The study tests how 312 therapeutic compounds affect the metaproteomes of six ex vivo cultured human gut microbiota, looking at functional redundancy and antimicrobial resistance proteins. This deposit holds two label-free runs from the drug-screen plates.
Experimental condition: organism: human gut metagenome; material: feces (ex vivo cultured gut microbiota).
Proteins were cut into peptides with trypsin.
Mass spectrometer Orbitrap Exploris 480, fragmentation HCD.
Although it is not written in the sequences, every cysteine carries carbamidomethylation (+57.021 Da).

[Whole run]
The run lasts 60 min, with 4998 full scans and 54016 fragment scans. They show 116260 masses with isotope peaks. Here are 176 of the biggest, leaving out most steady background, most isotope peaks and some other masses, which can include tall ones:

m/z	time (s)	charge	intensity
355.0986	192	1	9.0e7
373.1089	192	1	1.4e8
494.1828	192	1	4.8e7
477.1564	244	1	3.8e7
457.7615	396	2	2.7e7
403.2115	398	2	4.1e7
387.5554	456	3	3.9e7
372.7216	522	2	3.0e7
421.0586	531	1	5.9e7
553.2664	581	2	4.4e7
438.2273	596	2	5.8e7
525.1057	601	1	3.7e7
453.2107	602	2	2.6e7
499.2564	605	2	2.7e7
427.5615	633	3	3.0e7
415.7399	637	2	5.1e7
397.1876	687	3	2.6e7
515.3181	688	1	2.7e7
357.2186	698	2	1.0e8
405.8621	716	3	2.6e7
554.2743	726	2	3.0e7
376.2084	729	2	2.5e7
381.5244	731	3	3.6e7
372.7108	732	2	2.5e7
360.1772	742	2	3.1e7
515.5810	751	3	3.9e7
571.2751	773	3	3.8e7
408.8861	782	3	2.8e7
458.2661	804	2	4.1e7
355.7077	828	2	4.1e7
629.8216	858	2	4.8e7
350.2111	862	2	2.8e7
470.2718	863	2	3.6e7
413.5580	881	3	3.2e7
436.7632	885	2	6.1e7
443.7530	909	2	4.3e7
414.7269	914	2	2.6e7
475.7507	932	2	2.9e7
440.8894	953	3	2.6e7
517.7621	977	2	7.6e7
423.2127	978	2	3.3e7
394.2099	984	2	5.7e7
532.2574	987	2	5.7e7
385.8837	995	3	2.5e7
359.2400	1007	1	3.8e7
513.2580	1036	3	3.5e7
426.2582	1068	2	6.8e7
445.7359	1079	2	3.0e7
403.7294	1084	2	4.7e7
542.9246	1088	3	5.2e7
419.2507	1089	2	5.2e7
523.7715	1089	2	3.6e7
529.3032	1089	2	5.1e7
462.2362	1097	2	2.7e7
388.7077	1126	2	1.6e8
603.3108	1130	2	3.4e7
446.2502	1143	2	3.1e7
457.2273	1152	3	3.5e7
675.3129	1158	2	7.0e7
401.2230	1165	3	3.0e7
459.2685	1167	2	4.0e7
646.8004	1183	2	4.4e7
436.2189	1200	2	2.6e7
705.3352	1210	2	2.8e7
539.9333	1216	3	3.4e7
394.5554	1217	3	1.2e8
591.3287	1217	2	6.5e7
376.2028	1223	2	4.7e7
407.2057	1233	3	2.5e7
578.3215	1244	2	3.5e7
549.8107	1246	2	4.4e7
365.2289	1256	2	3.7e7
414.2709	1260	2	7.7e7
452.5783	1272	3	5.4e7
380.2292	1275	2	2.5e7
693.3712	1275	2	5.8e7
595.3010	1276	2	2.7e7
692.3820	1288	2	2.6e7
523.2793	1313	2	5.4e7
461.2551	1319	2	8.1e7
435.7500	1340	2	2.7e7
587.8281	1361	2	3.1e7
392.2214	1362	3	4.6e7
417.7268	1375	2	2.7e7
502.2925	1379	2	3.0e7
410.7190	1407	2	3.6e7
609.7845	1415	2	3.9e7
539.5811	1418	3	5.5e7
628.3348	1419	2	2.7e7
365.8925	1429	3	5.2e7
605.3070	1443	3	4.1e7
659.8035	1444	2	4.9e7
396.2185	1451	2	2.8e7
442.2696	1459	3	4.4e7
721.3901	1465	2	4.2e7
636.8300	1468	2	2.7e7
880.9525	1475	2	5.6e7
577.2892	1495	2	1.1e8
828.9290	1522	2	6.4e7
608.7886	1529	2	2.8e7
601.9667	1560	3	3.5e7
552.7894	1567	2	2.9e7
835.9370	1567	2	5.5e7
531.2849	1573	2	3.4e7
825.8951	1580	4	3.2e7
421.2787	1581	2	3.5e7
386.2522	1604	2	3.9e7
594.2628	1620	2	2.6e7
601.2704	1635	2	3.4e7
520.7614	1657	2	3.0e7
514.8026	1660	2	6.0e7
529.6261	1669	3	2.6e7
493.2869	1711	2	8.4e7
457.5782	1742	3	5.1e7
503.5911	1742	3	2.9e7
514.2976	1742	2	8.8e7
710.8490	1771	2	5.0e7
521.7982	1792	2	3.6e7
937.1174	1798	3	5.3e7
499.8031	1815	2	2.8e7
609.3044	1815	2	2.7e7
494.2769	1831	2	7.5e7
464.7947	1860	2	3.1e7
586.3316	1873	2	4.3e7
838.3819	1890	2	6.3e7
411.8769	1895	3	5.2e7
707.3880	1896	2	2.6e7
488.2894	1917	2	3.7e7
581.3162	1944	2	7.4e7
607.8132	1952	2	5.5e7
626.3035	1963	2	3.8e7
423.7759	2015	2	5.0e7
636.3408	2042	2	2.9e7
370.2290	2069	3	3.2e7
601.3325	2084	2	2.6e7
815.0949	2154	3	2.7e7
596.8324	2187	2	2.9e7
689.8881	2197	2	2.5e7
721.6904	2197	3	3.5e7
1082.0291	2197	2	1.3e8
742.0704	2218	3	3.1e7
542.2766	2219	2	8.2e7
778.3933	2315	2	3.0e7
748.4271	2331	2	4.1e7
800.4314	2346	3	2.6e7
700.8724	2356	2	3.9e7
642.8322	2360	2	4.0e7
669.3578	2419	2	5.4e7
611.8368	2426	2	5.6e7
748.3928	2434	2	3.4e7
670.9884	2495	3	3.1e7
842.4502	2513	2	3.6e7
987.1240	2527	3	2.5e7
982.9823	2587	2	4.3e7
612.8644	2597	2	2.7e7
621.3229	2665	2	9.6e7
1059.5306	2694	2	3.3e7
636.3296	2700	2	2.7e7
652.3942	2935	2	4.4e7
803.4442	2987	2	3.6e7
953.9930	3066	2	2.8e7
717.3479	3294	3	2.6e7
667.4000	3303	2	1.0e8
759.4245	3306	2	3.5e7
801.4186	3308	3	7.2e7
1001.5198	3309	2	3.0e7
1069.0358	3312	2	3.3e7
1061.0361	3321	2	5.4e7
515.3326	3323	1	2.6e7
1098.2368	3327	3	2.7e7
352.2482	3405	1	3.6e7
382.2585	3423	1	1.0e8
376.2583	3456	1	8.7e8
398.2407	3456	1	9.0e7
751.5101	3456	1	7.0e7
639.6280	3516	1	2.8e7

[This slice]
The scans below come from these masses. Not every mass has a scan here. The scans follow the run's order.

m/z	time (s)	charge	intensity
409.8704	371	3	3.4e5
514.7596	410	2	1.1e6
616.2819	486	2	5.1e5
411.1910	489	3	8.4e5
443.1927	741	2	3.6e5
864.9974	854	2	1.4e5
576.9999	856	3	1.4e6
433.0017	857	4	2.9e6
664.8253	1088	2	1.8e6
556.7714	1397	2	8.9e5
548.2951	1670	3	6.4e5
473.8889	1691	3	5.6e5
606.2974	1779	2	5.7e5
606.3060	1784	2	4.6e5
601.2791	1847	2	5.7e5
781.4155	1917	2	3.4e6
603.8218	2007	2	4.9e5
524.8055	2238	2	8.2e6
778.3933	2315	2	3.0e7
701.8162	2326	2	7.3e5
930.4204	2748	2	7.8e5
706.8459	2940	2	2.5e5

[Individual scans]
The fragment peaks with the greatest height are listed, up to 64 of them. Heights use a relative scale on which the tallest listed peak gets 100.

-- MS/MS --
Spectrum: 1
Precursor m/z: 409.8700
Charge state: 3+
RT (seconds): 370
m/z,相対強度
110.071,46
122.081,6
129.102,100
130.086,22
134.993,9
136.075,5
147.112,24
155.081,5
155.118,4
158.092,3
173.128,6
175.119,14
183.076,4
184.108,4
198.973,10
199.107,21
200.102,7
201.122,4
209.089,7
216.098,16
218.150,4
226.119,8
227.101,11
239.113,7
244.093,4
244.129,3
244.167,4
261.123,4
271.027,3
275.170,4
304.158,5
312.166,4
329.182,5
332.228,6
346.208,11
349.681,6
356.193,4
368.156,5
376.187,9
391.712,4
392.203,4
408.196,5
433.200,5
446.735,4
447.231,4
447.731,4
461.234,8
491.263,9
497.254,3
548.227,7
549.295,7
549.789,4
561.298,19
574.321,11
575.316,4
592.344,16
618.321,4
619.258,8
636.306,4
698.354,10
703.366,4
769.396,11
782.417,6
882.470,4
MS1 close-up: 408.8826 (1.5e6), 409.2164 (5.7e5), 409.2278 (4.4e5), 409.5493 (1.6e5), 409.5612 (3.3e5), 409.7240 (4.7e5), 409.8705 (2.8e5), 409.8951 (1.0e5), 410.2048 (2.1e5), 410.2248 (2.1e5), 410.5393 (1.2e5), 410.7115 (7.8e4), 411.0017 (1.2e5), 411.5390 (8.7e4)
Proposed sequence: QSTAAAEAFFGK (30%); else LFDDYIADQK (20%)
More than one sequence is compatible with the scan.
Peak assignments for the leading candidate:
ion	m/z
y1	147.112
y6	698.354
y6++	349.681
y7	769.396
b2	216.098
y1-H2O	129.102
y1-NH3	130.086
y7-H2O++	376.187
y9-H2O++	447.231
y9-H2O++ isotope	447.731

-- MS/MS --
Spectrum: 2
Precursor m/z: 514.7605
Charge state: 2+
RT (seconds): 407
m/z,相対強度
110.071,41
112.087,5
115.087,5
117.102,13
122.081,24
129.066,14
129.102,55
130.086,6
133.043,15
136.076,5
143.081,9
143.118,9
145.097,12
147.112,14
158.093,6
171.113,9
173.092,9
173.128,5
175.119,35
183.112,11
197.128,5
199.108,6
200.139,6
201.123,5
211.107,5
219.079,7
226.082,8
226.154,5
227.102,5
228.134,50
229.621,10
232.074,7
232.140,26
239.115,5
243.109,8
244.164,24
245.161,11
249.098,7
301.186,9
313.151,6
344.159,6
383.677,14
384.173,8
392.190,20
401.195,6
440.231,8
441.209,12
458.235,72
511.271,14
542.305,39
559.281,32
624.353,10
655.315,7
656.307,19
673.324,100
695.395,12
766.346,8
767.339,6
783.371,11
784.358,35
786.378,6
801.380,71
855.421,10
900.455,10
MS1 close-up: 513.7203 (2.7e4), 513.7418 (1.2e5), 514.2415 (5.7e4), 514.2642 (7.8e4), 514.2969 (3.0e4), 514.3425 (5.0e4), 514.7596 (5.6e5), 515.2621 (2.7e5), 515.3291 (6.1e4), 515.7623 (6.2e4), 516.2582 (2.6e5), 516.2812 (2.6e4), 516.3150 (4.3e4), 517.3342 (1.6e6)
Proposed sequence: GAVQNTPEGR (99%)
Peak assignments:
ion	m/z
y1	175.119
y2	232.140
y4	458.235
y5	559.281
y6	673.324
y7	801.380
y7++	401.195
y8	900.455
b2	129.066
b3	228.134
y1-NH3	158.093
y3-NH3	344.159
y4-NH3	441.209
y6-H2O	655.315
y7-H2O	783.371
y7-NH3	784.358
y7-H2O++	392.190
a3	200.139
internal AV-CO	143.118
internal AV	171.113
internal TP	199.108
internal PE	227.102
internal QN	243.109
internal NTP	313.151
imm R-NH3	112.087

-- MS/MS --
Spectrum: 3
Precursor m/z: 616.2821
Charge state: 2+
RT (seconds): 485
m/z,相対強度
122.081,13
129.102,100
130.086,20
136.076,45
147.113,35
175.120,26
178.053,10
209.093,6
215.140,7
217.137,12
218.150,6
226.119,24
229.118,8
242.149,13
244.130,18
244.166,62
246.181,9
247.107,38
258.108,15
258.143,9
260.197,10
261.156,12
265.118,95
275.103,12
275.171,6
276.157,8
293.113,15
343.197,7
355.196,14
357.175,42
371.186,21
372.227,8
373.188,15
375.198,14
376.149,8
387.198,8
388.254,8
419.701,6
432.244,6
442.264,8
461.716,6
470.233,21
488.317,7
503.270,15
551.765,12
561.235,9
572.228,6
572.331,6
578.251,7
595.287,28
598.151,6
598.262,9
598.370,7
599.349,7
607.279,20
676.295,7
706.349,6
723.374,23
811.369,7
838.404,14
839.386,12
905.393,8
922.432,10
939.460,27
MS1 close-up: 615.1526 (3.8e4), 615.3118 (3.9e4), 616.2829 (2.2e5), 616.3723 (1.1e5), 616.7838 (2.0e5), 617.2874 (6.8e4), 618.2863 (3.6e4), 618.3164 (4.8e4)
Proposed sequence: EYTDKGYNNK (99%)
Peak assignments:
ion	m/z
y1	147.113
y2	261.156
y3	375.198
y5	595.287
y6	723.374
y7	838.404
y7++	419.701
y8	939.460
y8++	470.233
y9++	551.765
b2	293.113
y1-H2O	129.102
y1-NH3	130.086
y2-NH3	244.130
y5-NH3	578.251
y6-NH3	706.349
y8-NH3	922.432
y8-NH3++	461.716
b2-H2O	275.103
b3-H2O	376.149
b6-H2O	676.295
a2	265.118
precursor-H2O++	607.279
imm Y	136.076

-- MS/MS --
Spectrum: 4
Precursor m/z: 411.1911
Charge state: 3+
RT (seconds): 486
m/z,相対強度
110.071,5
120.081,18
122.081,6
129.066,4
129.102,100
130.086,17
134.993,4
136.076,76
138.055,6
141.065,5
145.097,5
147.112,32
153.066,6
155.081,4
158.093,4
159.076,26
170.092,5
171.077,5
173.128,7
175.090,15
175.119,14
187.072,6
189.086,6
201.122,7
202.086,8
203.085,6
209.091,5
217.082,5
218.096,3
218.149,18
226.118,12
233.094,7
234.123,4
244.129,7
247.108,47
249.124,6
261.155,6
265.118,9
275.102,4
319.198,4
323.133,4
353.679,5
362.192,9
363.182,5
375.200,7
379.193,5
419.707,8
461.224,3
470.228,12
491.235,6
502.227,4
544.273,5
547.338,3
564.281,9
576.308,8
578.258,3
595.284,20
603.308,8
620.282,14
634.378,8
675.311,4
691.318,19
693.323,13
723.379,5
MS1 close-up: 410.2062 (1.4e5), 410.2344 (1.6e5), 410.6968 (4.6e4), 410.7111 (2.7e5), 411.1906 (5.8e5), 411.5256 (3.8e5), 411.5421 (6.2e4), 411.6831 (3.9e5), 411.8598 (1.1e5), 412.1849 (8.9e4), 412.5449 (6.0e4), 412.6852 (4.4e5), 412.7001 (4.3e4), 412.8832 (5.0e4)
Same neutral mass as scan 3, in a different charge state and at about the same time. Shared peaks include that scan's y1, y2, y3, y5, y6, y7++ and y8++.
Proposed sequence: EYTDKGYNNK (99%)
Peak assignments:
ion	m/z
y1	147.112
y2	261.155
y3	375.200
y5	595.284
y6	723.379
y6++	362.192
y7++	419.707
y8++	470.228
y1-H2O	129.102
y1-NH3	130.086
y2-NH3	244.129
y5-NH3	578.258
y6-NH3++	353.679
y8-H2O++	461.224
b2-H2O	275.102
a2	265.118
imm Y	136.076

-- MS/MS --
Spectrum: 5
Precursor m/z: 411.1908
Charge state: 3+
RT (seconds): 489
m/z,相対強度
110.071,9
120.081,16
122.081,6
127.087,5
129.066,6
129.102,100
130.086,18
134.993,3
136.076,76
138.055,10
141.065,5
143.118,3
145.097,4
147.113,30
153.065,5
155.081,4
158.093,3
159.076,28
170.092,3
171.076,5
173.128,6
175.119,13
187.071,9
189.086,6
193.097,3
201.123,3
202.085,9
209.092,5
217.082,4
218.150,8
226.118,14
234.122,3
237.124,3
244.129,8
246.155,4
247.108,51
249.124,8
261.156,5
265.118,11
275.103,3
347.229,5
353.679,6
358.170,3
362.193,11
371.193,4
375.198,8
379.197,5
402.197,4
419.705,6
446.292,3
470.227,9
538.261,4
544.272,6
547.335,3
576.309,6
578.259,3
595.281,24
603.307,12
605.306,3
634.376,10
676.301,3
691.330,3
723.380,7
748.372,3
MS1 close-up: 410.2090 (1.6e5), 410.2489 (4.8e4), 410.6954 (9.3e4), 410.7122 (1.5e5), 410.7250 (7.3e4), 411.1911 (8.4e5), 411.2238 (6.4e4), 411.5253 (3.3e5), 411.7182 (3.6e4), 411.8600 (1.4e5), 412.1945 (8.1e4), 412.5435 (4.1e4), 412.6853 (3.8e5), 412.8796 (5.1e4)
Same precursor as scan 4 and at about the same time. Shared peaks include that scan's y1, y2, y3, y5, y6, y6++, y7++ and y8++.
Proposed sequence: EYTDKGYNNK (99%)
Peak assignments:
ion	m/z
y1	147.113
y2	261.156
y3	375.198
y4	538.261
y5	595.281
y6	723.380
y6++	362.193
y7++	419.705
y8++	470.227
y1-H2O	129.102
y1-NH3	130.086
y2-NH3	244.129
y3-NH3	358.170
y5-NH3	578.259
y6-NH3++	353.679
b2-H2O	275.103
a2	265.118
internal TDKG	402.197
imm Y	136.076

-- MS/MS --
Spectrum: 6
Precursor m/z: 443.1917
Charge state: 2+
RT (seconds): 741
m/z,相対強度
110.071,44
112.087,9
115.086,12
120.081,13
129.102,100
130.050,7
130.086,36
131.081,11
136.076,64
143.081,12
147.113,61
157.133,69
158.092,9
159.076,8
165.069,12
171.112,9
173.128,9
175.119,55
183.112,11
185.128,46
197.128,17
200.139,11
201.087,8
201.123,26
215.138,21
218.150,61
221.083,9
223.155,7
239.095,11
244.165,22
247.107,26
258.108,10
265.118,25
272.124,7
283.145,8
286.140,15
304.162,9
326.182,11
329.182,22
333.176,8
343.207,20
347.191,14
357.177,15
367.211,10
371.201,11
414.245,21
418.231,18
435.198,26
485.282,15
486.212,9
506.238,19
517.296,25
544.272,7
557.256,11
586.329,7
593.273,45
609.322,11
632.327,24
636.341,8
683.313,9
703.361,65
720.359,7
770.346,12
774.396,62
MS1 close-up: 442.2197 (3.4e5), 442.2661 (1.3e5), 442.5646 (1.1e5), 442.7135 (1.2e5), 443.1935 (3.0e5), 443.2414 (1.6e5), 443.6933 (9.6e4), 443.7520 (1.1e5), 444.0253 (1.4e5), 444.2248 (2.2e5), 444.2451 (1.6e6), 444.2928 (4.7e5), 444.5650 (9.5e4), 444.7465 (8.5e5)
Proposed sequence: EYSAMER (85%)
Peak assignments:
ion	m/z
y1	175.119
y2	304.162
y3	435.198
y4	506.238
y5	593.273
y1-NH3	158.092
a2	265.118
imm R-NH3	112.087
imm Y	136.076

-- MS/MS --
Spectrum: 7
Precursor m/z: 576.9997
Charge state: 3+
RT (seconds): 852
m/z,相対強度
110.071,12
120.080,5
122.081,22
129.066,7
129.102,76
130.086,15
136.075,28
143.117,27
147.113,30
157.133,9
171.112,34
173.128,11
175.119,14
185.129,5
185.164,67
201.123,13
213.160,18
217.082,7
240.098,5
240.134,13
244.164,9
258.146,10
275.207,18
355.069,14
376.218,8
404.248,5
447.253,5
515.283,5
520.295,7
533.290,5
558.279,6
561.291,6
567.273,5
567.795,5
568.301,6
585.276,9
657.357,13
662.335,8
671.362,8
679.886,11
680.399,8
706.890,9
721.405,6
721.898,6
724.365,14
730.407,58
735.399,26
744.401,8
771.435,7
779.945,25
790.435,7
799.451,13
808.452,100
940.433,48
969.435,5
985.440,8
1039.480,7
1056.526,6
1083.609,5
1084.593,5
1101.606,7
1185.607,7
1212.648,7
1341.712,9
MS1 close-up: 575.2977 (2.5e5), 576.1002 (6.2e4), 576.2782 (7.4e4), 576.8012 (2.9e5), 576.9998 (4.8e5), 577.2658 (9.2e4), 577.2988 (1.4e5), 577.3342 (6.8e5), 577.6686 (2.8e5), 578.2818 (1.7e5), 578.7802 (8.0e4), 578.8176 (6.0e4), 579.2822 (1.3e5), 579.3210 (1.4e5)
Proposed sequence: LGVTTRPLTKEEEKK (99%)
Peak assignments:
ion	m/z
y1	147.113
y2	275.207
y3	404.248
y4	533.290
y5	662.335
y6	790.435
y9	1101.606
y11++	679.886
y12++	730.407
y13++	779.945
y13+++	520.295
y14++	808.452
b2	171.112
y1-H2O	129.102
y1-NH3	130.086
y4-H2O	515.283
y4-H2O++	258.146
y9-H2O	1083.609
y9-NH3	1084.593
y12-H2O++	721.405
y12-NH3++	721.898
y13-NH3++	771.435
y14-H2O++	799.451
a2	143.117
internal VT-CO	173.128
internal VT	201.123

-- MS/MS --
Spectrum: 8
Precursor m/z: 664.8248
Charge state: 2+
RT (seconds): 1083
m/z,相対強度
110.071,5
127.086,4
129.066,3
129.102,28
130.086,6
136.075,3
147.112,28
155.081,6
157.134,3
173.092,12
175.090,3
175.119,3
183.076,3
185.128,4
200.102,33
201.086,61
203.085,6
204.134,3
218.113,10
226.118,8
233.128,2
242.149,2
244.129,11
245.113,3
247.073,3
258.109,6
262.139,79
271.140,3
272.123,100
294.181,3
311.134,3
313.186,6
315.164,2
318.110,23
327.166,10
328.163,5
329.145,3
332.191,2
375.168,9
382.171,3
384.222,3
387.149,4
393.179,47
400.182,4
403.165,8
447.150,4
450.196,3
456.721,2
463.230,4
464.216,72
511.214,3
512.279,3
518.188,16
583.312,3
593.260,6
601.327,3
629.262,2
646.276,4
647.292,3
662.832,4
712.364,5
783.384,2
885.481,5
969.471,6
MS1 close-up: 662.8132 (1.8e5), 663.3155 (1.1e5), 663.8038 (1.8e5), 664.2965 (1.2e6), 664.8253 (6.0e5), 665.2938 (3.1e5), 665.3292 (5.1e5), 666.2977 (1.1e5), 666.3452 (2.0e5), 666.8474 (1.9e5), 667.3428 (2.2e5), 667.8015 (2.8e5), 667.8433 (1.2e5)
Proposed sequence: LAQAQAEAEGAAQA (99%)
Peak assignments:
ion	m/z
y2	218.113
b2	185.128
b3	313.186
b4	384.222
b5	512.279
b6	583.312
b7	712.364
b10	969.471
y2-H2O	200.102
y2-NH3	201.086
y3-H2O	271.140
y3-NH3	272.123
y5-NH3	400.182
a2	157.134
internal AEG	258.109
internal QAE-H2O	311.134
internal QAQ	328.163
internal QAE	329.145
internal EAEG	387.149

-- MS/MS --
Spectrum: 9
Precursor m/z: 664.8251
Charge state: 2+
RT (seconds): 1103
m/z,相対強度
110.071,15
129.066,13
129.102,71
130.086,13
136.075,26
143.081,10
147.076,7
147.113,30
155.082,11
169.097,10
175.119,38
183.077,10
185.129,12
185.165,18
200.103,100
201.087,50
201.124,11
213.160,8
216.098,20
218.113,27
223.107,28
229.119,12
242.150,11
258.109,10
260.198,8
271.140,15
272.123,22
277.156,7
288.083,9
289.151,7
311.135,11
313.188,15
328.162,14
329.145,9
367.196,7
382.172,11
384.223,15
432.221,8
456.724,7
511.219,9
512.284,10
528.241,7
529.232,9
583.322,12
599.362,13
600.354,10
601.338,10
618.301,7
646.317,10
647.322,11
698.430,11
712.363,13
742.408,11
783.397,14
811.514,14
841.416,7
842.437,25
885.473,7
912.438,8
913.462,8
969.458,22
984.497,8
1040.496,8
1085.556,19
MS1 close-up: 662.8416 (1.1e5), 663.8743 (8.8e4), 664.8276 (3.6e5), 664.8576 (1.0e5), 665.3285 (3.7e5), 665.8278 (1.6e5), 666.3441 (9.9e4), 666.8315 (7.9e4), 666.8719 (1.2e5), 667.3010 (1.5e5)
The same precursor as scan 8 and at about the same time. Shared peaks include scan 8's b2, b3, b4, b5, b6, b7, b10 and y2.
Proposed sequence: LAQAQAEAEGAAQA (99%)
Peak assignments:
ion	m/z
y2	218.113
y3	289.151
b2	185.129
b3	313.188
b4	384.223
b5	512.284
b6	583.322
b7	712.363
b8	783.397
b9	912.438
b10	969.458
b11	1040.496
y2-H2O	200.103
y2-NH3	201.087
y3-H2O	271.140
y3-NH3	272.123
y6-H2O	528.241
y6-NH3	529.232
b4-NH3	367.196
internal AEG	258.109
internal QAE-H2O	311.135
internal QAQ	328.162
internal QAE	329.145

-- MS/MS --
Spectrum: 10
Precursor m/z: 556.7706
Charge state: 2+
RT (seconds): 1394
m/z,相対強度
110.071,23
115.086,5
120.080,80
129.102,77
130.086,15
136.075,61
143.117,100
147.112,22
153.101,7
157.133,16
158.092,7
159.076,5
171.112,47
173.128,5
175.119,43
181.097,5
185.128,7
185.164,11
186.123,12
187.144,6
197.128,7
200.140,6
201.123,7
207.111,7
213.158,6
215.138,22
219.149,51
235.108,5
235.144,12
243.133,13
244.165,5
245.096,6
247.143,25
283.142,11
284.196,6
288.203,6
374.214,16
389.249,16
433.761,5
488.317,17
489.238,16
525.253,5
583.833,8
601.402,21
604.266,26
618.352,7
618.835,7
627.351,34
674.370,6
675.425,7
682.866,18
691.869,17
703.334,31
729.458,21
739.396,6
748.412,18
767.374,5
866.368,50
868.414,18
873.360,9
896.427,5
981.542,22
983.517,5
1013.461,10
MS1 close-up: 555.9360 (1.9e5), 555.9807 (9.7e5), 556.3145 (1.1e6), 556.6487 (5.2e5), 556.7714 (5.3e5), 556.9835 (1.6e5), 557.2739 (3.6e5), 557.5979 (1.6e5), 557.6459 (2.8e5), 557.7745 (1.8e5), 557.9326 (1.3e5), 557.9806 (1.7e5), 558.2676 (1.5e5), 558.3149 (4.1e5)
Proposed sequence: VFYVDDQAR (99%)
Peak assignments:
ion	m/z
y1	175.119
y3	374.214
y4	489.238
y5	604.266
y6	703.334
y8	1013.461
b2	247.143
y1-NH3	158.092
a2	219.149
imm F	120.080
imm Y	136.075

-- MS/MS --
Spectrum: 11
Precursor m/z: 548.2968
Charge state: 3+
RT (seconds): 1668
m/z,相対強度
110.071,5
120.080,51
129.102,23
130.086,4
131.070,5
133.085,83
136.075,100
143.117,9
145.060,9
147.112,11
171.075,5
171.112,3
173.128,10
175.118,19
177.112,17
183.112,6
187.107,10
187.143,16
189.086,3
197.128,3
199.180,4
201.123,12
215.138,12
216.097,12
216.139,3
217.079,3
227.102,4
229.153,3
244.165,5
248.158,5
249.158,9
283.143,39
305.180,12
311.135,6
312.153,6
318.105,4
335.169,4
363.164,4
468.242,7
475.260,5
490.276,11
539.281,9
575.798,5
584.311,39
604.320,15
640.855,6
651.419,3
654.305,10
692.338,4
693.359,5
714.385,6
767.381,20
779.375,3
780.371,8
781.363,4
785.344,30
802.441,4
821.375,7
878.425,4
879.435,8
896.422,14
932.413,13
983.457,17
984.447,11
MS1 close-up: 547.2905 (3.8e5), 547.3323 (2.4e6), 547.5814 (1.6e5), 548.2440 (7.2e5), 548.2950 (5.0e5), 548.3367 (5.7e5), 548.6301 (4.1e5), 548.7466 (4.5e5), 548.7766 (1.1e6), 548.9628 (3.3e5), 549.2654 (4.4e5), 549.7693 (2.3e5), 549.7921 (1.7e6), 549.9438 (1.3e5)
Proposed sequence: SGAFIPGIRPGDQTAR (90%)
Peak assignments:
ion	m/z
y1	175.118
y4	475.260
y11++	584.311
y12++	640.855
y13++	714.385
b2	145.060
b3	216.097
b4	363.164
b12-H2O++	575.798
a4	335.169
imm F	120.080

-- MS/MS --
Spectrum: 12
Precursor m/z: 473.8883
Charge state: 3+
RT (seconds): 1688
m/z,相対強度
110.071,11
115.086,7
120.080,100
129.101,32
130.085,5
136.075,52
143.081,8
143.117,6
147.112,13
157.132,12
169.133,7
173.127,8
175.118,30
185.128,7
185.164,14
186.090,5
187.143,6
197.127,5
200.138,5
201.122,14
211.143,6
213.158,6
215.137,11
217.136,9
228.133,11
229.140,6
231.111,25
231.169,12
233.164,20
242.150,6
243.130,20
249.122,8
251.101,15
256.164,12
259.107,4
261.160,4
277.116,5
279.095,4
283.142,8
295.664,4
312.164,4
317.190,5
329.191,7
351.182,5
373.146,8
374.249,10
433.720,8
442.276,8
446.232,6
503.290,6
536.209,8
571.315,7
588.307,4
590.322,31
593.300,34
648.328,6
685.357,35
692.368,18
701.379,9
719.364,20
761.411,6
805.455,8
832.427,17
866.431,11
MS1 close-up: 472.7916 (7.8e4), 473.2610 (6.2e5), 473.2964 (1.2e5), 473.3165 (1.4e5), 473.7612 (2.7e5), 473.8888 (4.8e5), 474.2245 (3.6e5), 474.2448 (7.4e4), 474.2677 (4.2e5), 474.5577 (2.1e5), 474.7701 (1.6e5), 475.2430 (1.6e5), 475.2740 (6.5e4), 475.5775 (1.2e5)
Proposed sequence: QFDYFESEAKR (99%)
Peak assignments:
ion	m/z
y1	175.118
y3	374.249
y4	503.290
y5	590.322
y5++	295.664
y6	719.364
y7	866.431
y7++	433.720
y6-H2O++	351.182
b2-NH3	259.107
b3-H2O	373.146
b4-H2O	536.209
imm F	120.080
imm Y	136.075

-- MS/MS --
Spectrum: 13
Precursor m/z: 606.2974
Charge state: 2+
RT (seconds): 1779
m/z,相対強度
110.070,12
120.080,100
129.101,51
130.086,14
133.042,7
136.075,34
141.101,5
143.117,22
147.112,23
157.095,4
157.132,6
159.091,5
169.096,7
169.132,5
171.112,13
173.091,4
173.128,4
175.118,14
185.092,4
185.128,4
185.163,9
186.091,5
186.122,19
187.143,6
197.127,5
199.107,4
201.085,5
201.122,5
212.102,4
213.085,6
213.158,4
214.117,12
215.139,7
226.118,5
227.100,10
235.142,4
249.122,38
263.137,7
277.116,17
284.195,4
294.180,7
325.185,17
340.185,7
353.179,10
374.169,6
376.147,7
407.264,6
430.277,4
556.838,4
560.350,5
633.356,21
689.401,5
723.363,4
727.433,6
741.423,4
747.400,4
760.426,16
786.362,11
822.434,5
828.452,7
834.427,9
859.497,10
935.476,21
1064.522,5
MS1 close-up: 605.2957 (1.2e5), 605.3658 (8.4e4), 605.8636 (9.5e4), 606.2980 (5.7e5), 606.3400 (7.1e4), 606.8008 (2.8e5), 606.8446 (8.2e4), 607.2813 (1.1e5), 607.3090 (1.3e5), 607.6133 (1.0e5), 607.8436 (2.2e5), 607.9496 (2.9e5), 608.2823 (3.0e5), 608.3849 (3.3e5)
Proposed sequence: FETSNPELFK (99%)
Peak assignments:
ion	m/z
y1	147.112
y2	294.180
y3	407.264
y5	633.356
y6	747.400
y7	834.427
y8	935.476
y9	1064.522
b2	277.116
y1-H2O	129.101
y1-NH3	130.086
a2	249.122
internal PEL	340.185
imm F	120.080

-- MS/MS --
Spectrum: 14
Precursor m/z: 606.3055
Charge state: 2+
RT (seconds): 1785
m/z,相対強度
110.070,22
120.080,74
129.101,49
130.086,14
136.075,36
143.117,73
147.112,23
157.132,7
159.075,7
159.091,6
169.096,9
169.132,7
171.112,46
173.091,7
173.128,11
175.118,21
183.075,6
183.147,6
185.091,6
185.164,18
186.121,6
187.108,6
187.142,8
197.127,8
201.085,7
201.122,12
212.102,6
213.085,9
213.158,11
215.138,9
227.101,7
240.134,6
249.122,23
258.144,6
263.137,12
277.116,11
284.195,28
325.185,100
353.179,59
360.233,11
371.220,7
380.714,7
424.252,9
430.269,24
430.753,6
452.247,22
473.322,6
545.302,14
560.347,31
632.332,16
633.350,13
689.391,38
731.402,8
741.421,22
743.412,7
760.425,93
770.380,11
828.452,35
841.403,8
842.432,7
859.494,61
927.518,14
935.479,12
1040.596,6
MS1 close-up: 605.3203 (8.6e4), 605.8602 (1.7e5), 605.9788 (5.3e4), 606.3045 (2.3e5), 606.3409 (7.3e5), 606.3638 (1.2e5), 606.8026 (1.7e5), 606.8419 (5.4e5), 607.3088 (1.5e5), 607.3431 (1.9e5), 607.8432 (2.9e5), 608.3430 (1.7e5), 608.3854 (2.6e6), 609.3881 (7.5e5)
The same precursor as scan 13 and at about the same time. The peaks in common include scan 13's b2, y1, y5 and y8.
Proposed sequence: FETSNPELFK (90%)
Peak assignments:
ion	m/z
y1	147.112
y5	633.350
y8	935.479
b2	277.116
y1-H2O	129.101
y1-NH3	130.086
a2	249.122
imm F	120.080

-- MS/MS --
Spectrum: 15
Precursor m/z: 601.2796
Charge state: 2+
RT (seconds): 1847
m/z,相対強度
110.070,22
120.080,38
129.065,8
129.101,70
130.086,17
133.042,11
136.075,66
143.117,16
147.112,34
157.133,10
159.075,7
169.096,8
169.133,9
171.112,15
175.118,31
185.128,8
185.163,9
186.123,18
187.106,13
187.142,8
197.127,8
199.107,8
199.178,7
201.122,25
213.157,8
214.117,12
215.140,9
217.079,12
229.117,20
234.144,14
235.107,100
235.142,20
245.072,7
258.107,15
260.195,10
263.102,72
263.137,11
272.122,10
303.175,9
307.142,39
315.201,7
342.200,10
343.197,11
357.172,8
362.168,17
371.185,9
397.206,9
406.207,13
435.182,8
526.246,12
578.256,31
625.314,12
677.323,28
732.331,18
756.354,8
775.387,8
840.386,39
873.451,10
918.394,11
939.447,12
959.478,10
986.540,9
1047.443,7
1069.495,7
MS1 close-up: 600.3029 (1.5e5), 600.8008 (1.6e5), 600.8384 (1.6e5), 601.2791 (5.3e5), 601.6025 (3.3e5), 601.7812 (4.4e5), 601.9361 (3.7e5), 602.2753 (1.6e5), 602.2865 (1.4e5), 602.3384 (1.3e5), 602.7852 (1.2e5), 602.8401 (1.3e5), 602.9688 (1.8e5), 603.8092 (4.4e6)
Proposed sequence: DFVYVGDVCK (99%)
Peak assignments:
ion	m/z
y1	147.112
y2	307.142
y3	406.207
y5	578.256
y6	677.323
y7	840.386
y8	939.447
b2	263.102
b3	362.168
y1-H2O	129.101
y1-NH3	130.086
y9-NH3	1069.495
a2	235.107
internal VY-CO	235.142
internal VY	263.137
internal VGD	272.122
internal YVGD	435.182
imm F	120.080
imm C(cam)	133.042
imm Y	136.075

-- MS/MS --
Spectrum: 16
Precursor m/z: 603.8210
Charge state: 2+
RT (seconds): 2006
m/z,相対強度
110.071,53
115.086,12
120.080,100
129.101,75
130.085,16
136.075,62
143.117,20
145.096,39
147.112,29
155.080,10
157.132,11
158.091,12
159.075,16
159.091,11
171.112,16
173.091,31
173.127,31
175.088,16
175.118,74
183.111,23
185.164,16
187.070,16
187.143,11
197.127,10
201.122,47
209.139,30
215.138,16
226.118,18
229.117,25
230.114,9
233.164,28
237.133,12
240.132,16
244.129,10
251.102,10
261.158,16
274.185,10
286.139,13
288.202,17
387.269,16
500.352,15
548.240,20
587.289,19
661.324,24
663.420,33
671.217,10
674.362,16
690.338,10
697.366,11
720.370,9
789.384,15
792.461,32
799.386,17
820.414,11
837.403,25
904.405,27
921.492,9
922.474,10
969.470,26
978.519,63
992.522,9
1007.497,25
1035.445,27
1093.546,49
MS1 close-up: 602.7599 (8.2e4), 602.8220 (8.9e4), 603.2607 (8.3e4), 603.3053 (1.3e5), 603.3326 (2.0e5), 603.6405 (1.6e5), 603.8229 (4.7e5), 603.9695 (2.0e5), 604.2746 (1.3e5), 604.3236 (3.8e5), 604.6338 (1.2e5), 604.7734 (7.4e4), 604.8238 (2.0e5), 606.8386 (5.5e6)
Proposed sequence: LDGEEYIIVR (99%)
Peak assignments:
ion	m/z
y1	175.118
y2	274.185
y3	387.269
y4	500.352
y5	663.420
y6	792.461
y7	921.492
y8	978.519
y9	1093.546
b2	229.117
b3	286.139
y1-NH3	158.091
a2	201.122
imm Y	136.075

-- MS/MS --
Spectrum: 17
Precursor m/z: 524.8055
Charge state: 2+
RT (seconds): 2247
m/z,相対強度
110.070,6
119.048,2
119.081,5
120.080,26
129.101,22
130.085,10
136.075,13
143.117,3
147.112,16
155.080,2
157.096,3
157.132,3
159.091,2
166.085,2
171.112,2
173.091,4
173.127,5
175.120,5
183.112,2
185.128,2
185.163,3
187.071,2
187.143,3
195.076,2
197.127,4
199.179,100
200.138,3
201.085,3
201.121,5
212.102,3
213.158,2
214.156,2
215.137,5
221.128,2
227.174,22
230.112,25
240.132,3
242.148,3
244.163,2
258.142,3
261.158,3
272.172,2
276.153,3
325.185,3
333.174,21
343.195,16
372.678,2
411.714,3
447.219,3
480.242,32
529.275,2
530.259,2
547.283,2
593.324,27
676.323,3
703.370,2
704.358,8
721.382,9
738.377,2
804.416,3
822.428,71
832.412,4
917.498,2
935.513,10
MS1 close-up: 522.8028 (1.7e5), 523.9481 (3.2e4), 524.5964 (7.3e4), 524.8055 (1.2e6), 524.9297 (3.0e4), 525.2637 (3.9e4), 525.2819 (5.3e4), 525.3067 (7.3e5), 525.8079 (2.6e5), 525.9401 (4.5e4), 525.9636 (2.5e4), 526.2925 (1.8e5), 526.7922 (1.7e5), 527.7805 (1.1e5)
Proposed sequence: LITQLFGEK (99%)
Peak assignments:
ion	m/z
y1	147.112
y2	276.153
y3	333.174
y4	480.242
y5	593.324
y6	721.382
y7	822.428
y7++	411.714
y8	935.513
b2	227.174
y1-H2O	129.101
y1-NH3	130.085
y2-H2O	258.142
y6-H2O	703.370
y6-NH3	704.358
y7-H2O	804.416
y8-H2O	917.498
a2	199.179
internal GE	187.071
internal IT-CO	187.143
internal IT-H2O	197.127
internal TQ-H2O	212.102
internal QL-CO	214.156
internal IT	215.137
internal TQ	230.112
internal QL	242.148
internal LF	261.158
internal ITQ-H2O	325.185
internal ITQ	343.195
internal LFGE	447.219
imm F	120.080

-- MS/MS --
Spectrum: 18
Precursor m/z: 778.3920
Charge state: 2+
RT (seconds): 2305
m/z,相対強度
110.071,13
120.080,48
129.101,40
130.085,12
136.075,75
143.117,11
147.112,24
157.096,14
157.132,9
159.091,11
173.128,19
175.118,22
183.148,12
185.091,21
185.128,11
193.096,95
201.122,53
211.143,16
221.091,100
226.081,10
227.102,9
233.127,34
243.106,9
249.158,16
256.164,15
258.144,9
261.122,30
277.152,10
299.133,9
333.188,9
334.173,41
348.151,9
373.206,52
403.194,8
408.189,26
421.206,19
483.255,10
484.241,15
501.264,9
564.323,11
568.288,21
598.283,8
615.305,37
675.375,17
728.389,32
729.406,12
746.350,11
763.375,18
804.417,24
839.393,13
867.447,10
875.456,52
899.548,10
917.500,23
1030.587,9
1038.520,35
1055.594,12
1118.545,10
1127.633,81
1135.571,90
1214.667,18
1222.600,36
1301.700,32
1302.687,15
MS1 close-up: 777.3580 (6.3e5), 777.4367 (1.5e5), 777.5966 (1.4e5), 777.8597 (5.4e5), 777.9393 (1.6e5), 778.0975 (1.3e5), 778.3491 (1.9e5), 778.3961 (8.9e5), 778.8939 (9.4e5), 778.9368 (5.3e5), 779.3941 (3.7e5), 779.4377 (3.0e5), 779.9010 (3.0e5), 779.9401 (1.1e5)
Proposed sequence: GYLSPYFINQPEK (99%)
Peak assignments:
ion	m/z
y1	147.112
y3	373.206
y4	501.264
y5	615.305
y6	728.389
y7	875.456
y8	1038.520
y9	1135.571
y9++	568.288
y10	1222.600
b2	221.091
b3	334.173
b4	421.206
y1-H2O	129.101
y1-NH3	130.085
y2-H2O	258.144
y4-H2O	483.255
y4-NH3	484.241
y5-NH3	598.283
y9-NH3	1118.545
b4-H2O	403.194
a2	193.096
internal SP-CO	157.096
internal LS-CO	173.128
internal SP	185.091
internal LS	201.122
internal PE	227.102
internal PY-CO	233.127
internal NQ	243.106
internal YL-CO	249.158
internal PY	261.122
internal YL	277.152
internal SPY	348.151
internal PYF	408.189
internal PYFINQ	763.375
imm F	120.080
imm Y	136.075

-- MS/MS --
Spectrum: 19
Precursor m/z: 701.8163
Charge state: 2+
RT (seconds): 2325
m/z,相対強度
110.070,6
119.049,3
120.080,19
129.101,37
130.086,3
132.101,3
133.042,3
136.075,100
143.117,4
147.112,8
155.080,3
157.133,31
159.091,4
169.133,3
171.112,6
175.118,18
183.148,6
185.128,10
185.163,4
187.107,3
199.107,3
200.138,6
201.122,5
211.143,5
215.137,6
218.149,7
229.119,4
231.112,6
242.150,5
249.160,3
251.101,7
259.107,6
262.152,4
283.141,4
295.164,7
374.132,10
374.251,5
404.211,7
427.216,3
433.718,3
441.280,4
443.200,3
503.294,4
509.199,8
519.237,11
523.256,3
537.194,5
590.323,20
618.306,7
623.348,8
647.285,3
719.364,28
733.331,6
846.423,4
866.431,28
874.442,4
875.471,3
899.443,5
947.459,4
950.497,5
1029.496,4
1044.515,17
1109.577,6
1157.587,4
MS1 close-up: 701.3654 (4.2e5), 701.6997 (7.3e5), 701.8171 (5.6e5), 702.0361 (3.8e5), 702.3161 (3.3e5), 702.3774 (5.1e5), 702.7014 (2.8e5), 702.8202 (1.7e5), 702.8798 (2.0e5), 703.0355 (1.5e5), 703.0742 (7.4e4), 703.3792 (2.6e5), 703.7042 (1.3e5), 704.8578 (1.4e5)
Relative to scan 12, the neutral mass is about 17.03 Da lighter. The peaks in common include that scan's y1, y3, y4, y5, y6, y7 and y7++.
Proposed sequence: [-17.0265]-QFDYFESEAKR (99%)
Peak assignments:
ion	m/z
y1	175.118
y3	374.251
y4	503.294
y5	590.323
y6	719.364
y7	866.431
y7++	433.718
y8	1029.496
b2	259.107
b3	374.132
b4	537.194
a2	231.112
a4	509.199
internal AK	200.138
imm F	120.080
imm Y	136.075

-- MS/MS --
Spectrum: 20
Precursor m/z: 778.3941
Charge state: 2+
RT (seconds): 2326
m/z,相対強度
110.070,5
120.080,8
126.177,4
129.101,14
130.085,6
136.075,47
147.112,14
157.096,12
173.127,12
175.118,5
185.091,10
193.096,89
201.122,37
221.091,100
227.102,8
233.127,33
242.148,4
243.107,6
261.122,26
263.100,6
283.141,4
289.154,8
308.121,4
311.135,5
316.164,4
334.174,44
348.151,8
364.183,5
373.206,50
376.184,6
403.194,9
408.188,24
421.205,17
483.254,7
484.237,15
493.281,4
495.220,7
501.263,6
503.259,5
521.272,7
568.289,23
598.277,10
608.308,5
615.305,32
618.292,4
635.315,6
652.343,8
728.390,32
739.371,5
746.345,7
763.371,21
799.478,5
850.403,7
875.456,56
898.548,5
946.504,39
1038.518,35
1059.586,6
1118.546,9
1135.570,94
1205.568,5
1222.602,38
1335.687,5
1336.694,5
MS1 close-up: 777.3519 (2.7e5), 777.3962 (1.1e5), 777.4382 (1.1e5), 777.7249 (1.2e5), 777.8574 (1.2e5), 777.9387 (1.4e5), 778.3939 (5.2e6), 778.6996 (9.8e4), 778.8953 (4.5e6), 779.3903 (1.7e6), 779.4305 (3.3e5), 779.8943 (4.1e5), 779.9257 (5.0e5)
Same precursor as scan 18 and at about the same time. Recurring here: that scan's y4, y5, y6, y7, y8, y9, y9++ and y10.
Proposed sequence: GYLSPYFINQPEK (99%)
Peak assignments:
ion	m/z
y1	147.112
y3	373.206
y4	501.263
y5	615.305
y6	728.390
y7	875.456
y8	1038.518
y9	1135.570
y9++	568.289
y10	1222.602
y11	1335.687
b2	221.091
b3	334.174
b4	421.205
y1-H2O	129.101
y1-NH3	130.085
y4-H2O	483.254
y4-NH3	484.237
y5-NH3	598.277
y9-NH3	1118.546
y10-NH3	1205.568
b3-H2O	316.164
b4-H2O	403.194
a2	193.096
internal SP-CO	157.096
internal LS-CO	173.127
internal SP	185.091
internal LS	201.122
internal PE	227.102
internal PY-CO	233.127
internal NQ	243.107
internal PY	261.122
internal YF-CO	283.141
internal YF	311.135
internal SPY	348.151
internal YLS	364.183
internal PYF	408.188
internal SPYF	495.220
internal FINQ	503.259
internal PYFI	521.272
internal PYFIN	635.315
internal PYFINQ	763.371
imm F	120.080
imm Y	136.075
y11 isotope	1336.694

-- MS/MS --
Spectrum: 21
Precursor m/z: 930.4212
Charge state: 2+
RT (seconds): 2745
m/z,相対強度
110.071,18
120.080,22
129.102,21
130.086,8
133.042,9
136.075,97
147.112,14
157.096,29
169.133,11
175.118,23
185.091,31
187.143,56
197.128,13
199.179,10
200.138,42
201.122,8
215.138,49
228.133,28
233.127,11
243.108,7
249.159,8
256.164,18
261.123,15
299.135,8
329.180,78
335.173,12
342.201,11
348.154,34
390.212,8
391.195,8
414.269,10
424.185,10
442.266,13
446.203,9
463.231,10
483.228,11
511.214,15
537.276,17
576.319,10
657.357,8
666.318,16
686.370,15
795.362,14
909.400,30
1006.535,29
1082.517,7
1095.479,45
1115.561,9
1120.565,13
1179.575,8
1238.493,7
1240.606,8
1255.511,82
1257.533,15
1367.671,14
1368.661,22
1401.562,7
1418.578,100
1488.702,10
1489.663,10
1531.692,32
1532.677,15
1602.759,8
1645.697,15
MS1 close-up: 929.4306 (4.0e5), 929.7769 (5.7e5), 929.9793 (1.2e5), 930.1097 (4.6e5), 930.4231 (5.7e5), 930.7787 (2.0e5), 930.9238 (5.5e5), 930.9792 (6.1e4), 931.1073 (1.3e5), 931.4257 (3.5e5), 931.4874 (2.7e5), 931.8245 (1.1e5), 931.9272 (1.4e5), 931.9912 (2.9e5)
Proposed sequence: TLNIYCWNEEFQSR (99%)
Peak assignments:
ion	m/z
y1	175.118
y3	390.212
y4	537.276
y5	666.318
y6	795.362
y7	909.400
y8	1095.479
y9	1255.511
y10	1418.578
y12	1645.697
b2	215.138
b3	329.180
b4	442.266
y7-H2O++	446.203
y9-NH3	1238.493
y10-NH3	1401.562
b2-H2O	197.128
a2	187.143
a4	414.269
internal LN-CO	200.138
internal LN	228.133
internal NIY	391.195
imm F	120.080
imm C(cam)	133.042
imm Y	136.075
Likely also present: SPYYINQADFVACHNPAYVIQGMK (3+), giving y1 147.112, b2 185.091, y3 335.173, b3 348.154, y4 463.231, b4 511.214, y5 576.319, y9 1006.535, y13 1488.702

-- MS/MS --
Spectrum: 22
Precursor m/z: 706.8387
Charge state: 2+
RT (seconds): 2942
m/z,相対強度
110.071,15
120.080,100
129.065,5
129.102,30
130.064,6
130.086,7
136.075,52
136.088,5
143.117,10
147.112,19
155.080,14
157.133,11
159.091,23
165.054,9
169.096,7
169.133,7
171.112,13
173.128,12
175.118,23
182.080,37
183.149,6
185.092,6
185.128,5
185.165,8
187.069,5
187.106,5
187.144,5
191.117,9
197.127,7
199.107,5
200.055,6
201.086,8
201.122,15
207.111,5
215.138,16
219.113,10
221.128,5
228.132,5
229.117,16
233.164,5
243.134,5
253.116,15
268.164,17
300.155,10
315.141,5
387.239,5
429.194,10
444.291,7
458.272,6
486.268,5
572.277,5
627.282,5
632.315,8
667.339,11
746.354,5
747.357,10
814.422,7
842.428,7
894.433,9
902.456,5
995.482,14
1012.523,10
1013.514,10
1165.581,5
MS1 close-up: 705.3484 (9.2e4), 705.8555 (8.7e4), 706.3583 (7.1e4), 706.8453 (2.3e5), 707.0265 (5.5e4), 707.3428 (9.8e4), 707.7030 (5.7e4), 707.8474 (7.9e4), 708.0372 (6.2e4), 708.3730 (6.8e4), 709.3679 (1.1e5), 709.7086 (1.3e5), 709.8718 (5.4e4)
Proposed sequence: unknown

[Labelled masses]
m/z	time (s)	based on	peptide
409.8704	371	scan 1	QSTAAAEAFFGK (only a guess)
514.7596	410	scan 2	GAVQNTPEGR
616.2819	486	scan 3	EYTDKGYNNK
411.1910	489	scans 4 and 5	EYTDKGYNNK
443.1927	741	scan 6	EYSAMER
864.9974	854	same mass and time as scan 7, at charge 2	LGVTTRPLTKEEEKK
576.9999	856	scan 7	LGVTTRPLTKEEEKK
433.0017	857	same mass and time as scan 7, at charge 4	LGVTTRPLTKEEEKK
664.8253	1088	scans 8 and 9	LAQAQAEAEGAAQA
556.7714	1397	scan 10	VFYVDDQAR
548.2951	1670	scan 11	SGAFIPGIRPGDQTAR
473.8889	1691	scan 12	QFDYFESEAKR
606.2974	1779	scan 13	FETSNPELFK
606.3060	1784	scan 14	FETSNPELFK
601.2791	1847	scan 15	DFVYVGDVCK
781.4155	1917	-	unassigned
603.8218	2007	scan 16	LDGEEYIIVR
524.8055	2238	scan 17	LITQLFGEK
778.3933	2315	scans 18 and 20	GYLSPYFINQPEK
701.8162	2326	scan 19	[-17.0265]-QFDYFESEAKR
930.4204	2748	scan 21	TLNIYCWNEEFQSR
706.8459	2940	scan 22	unassigned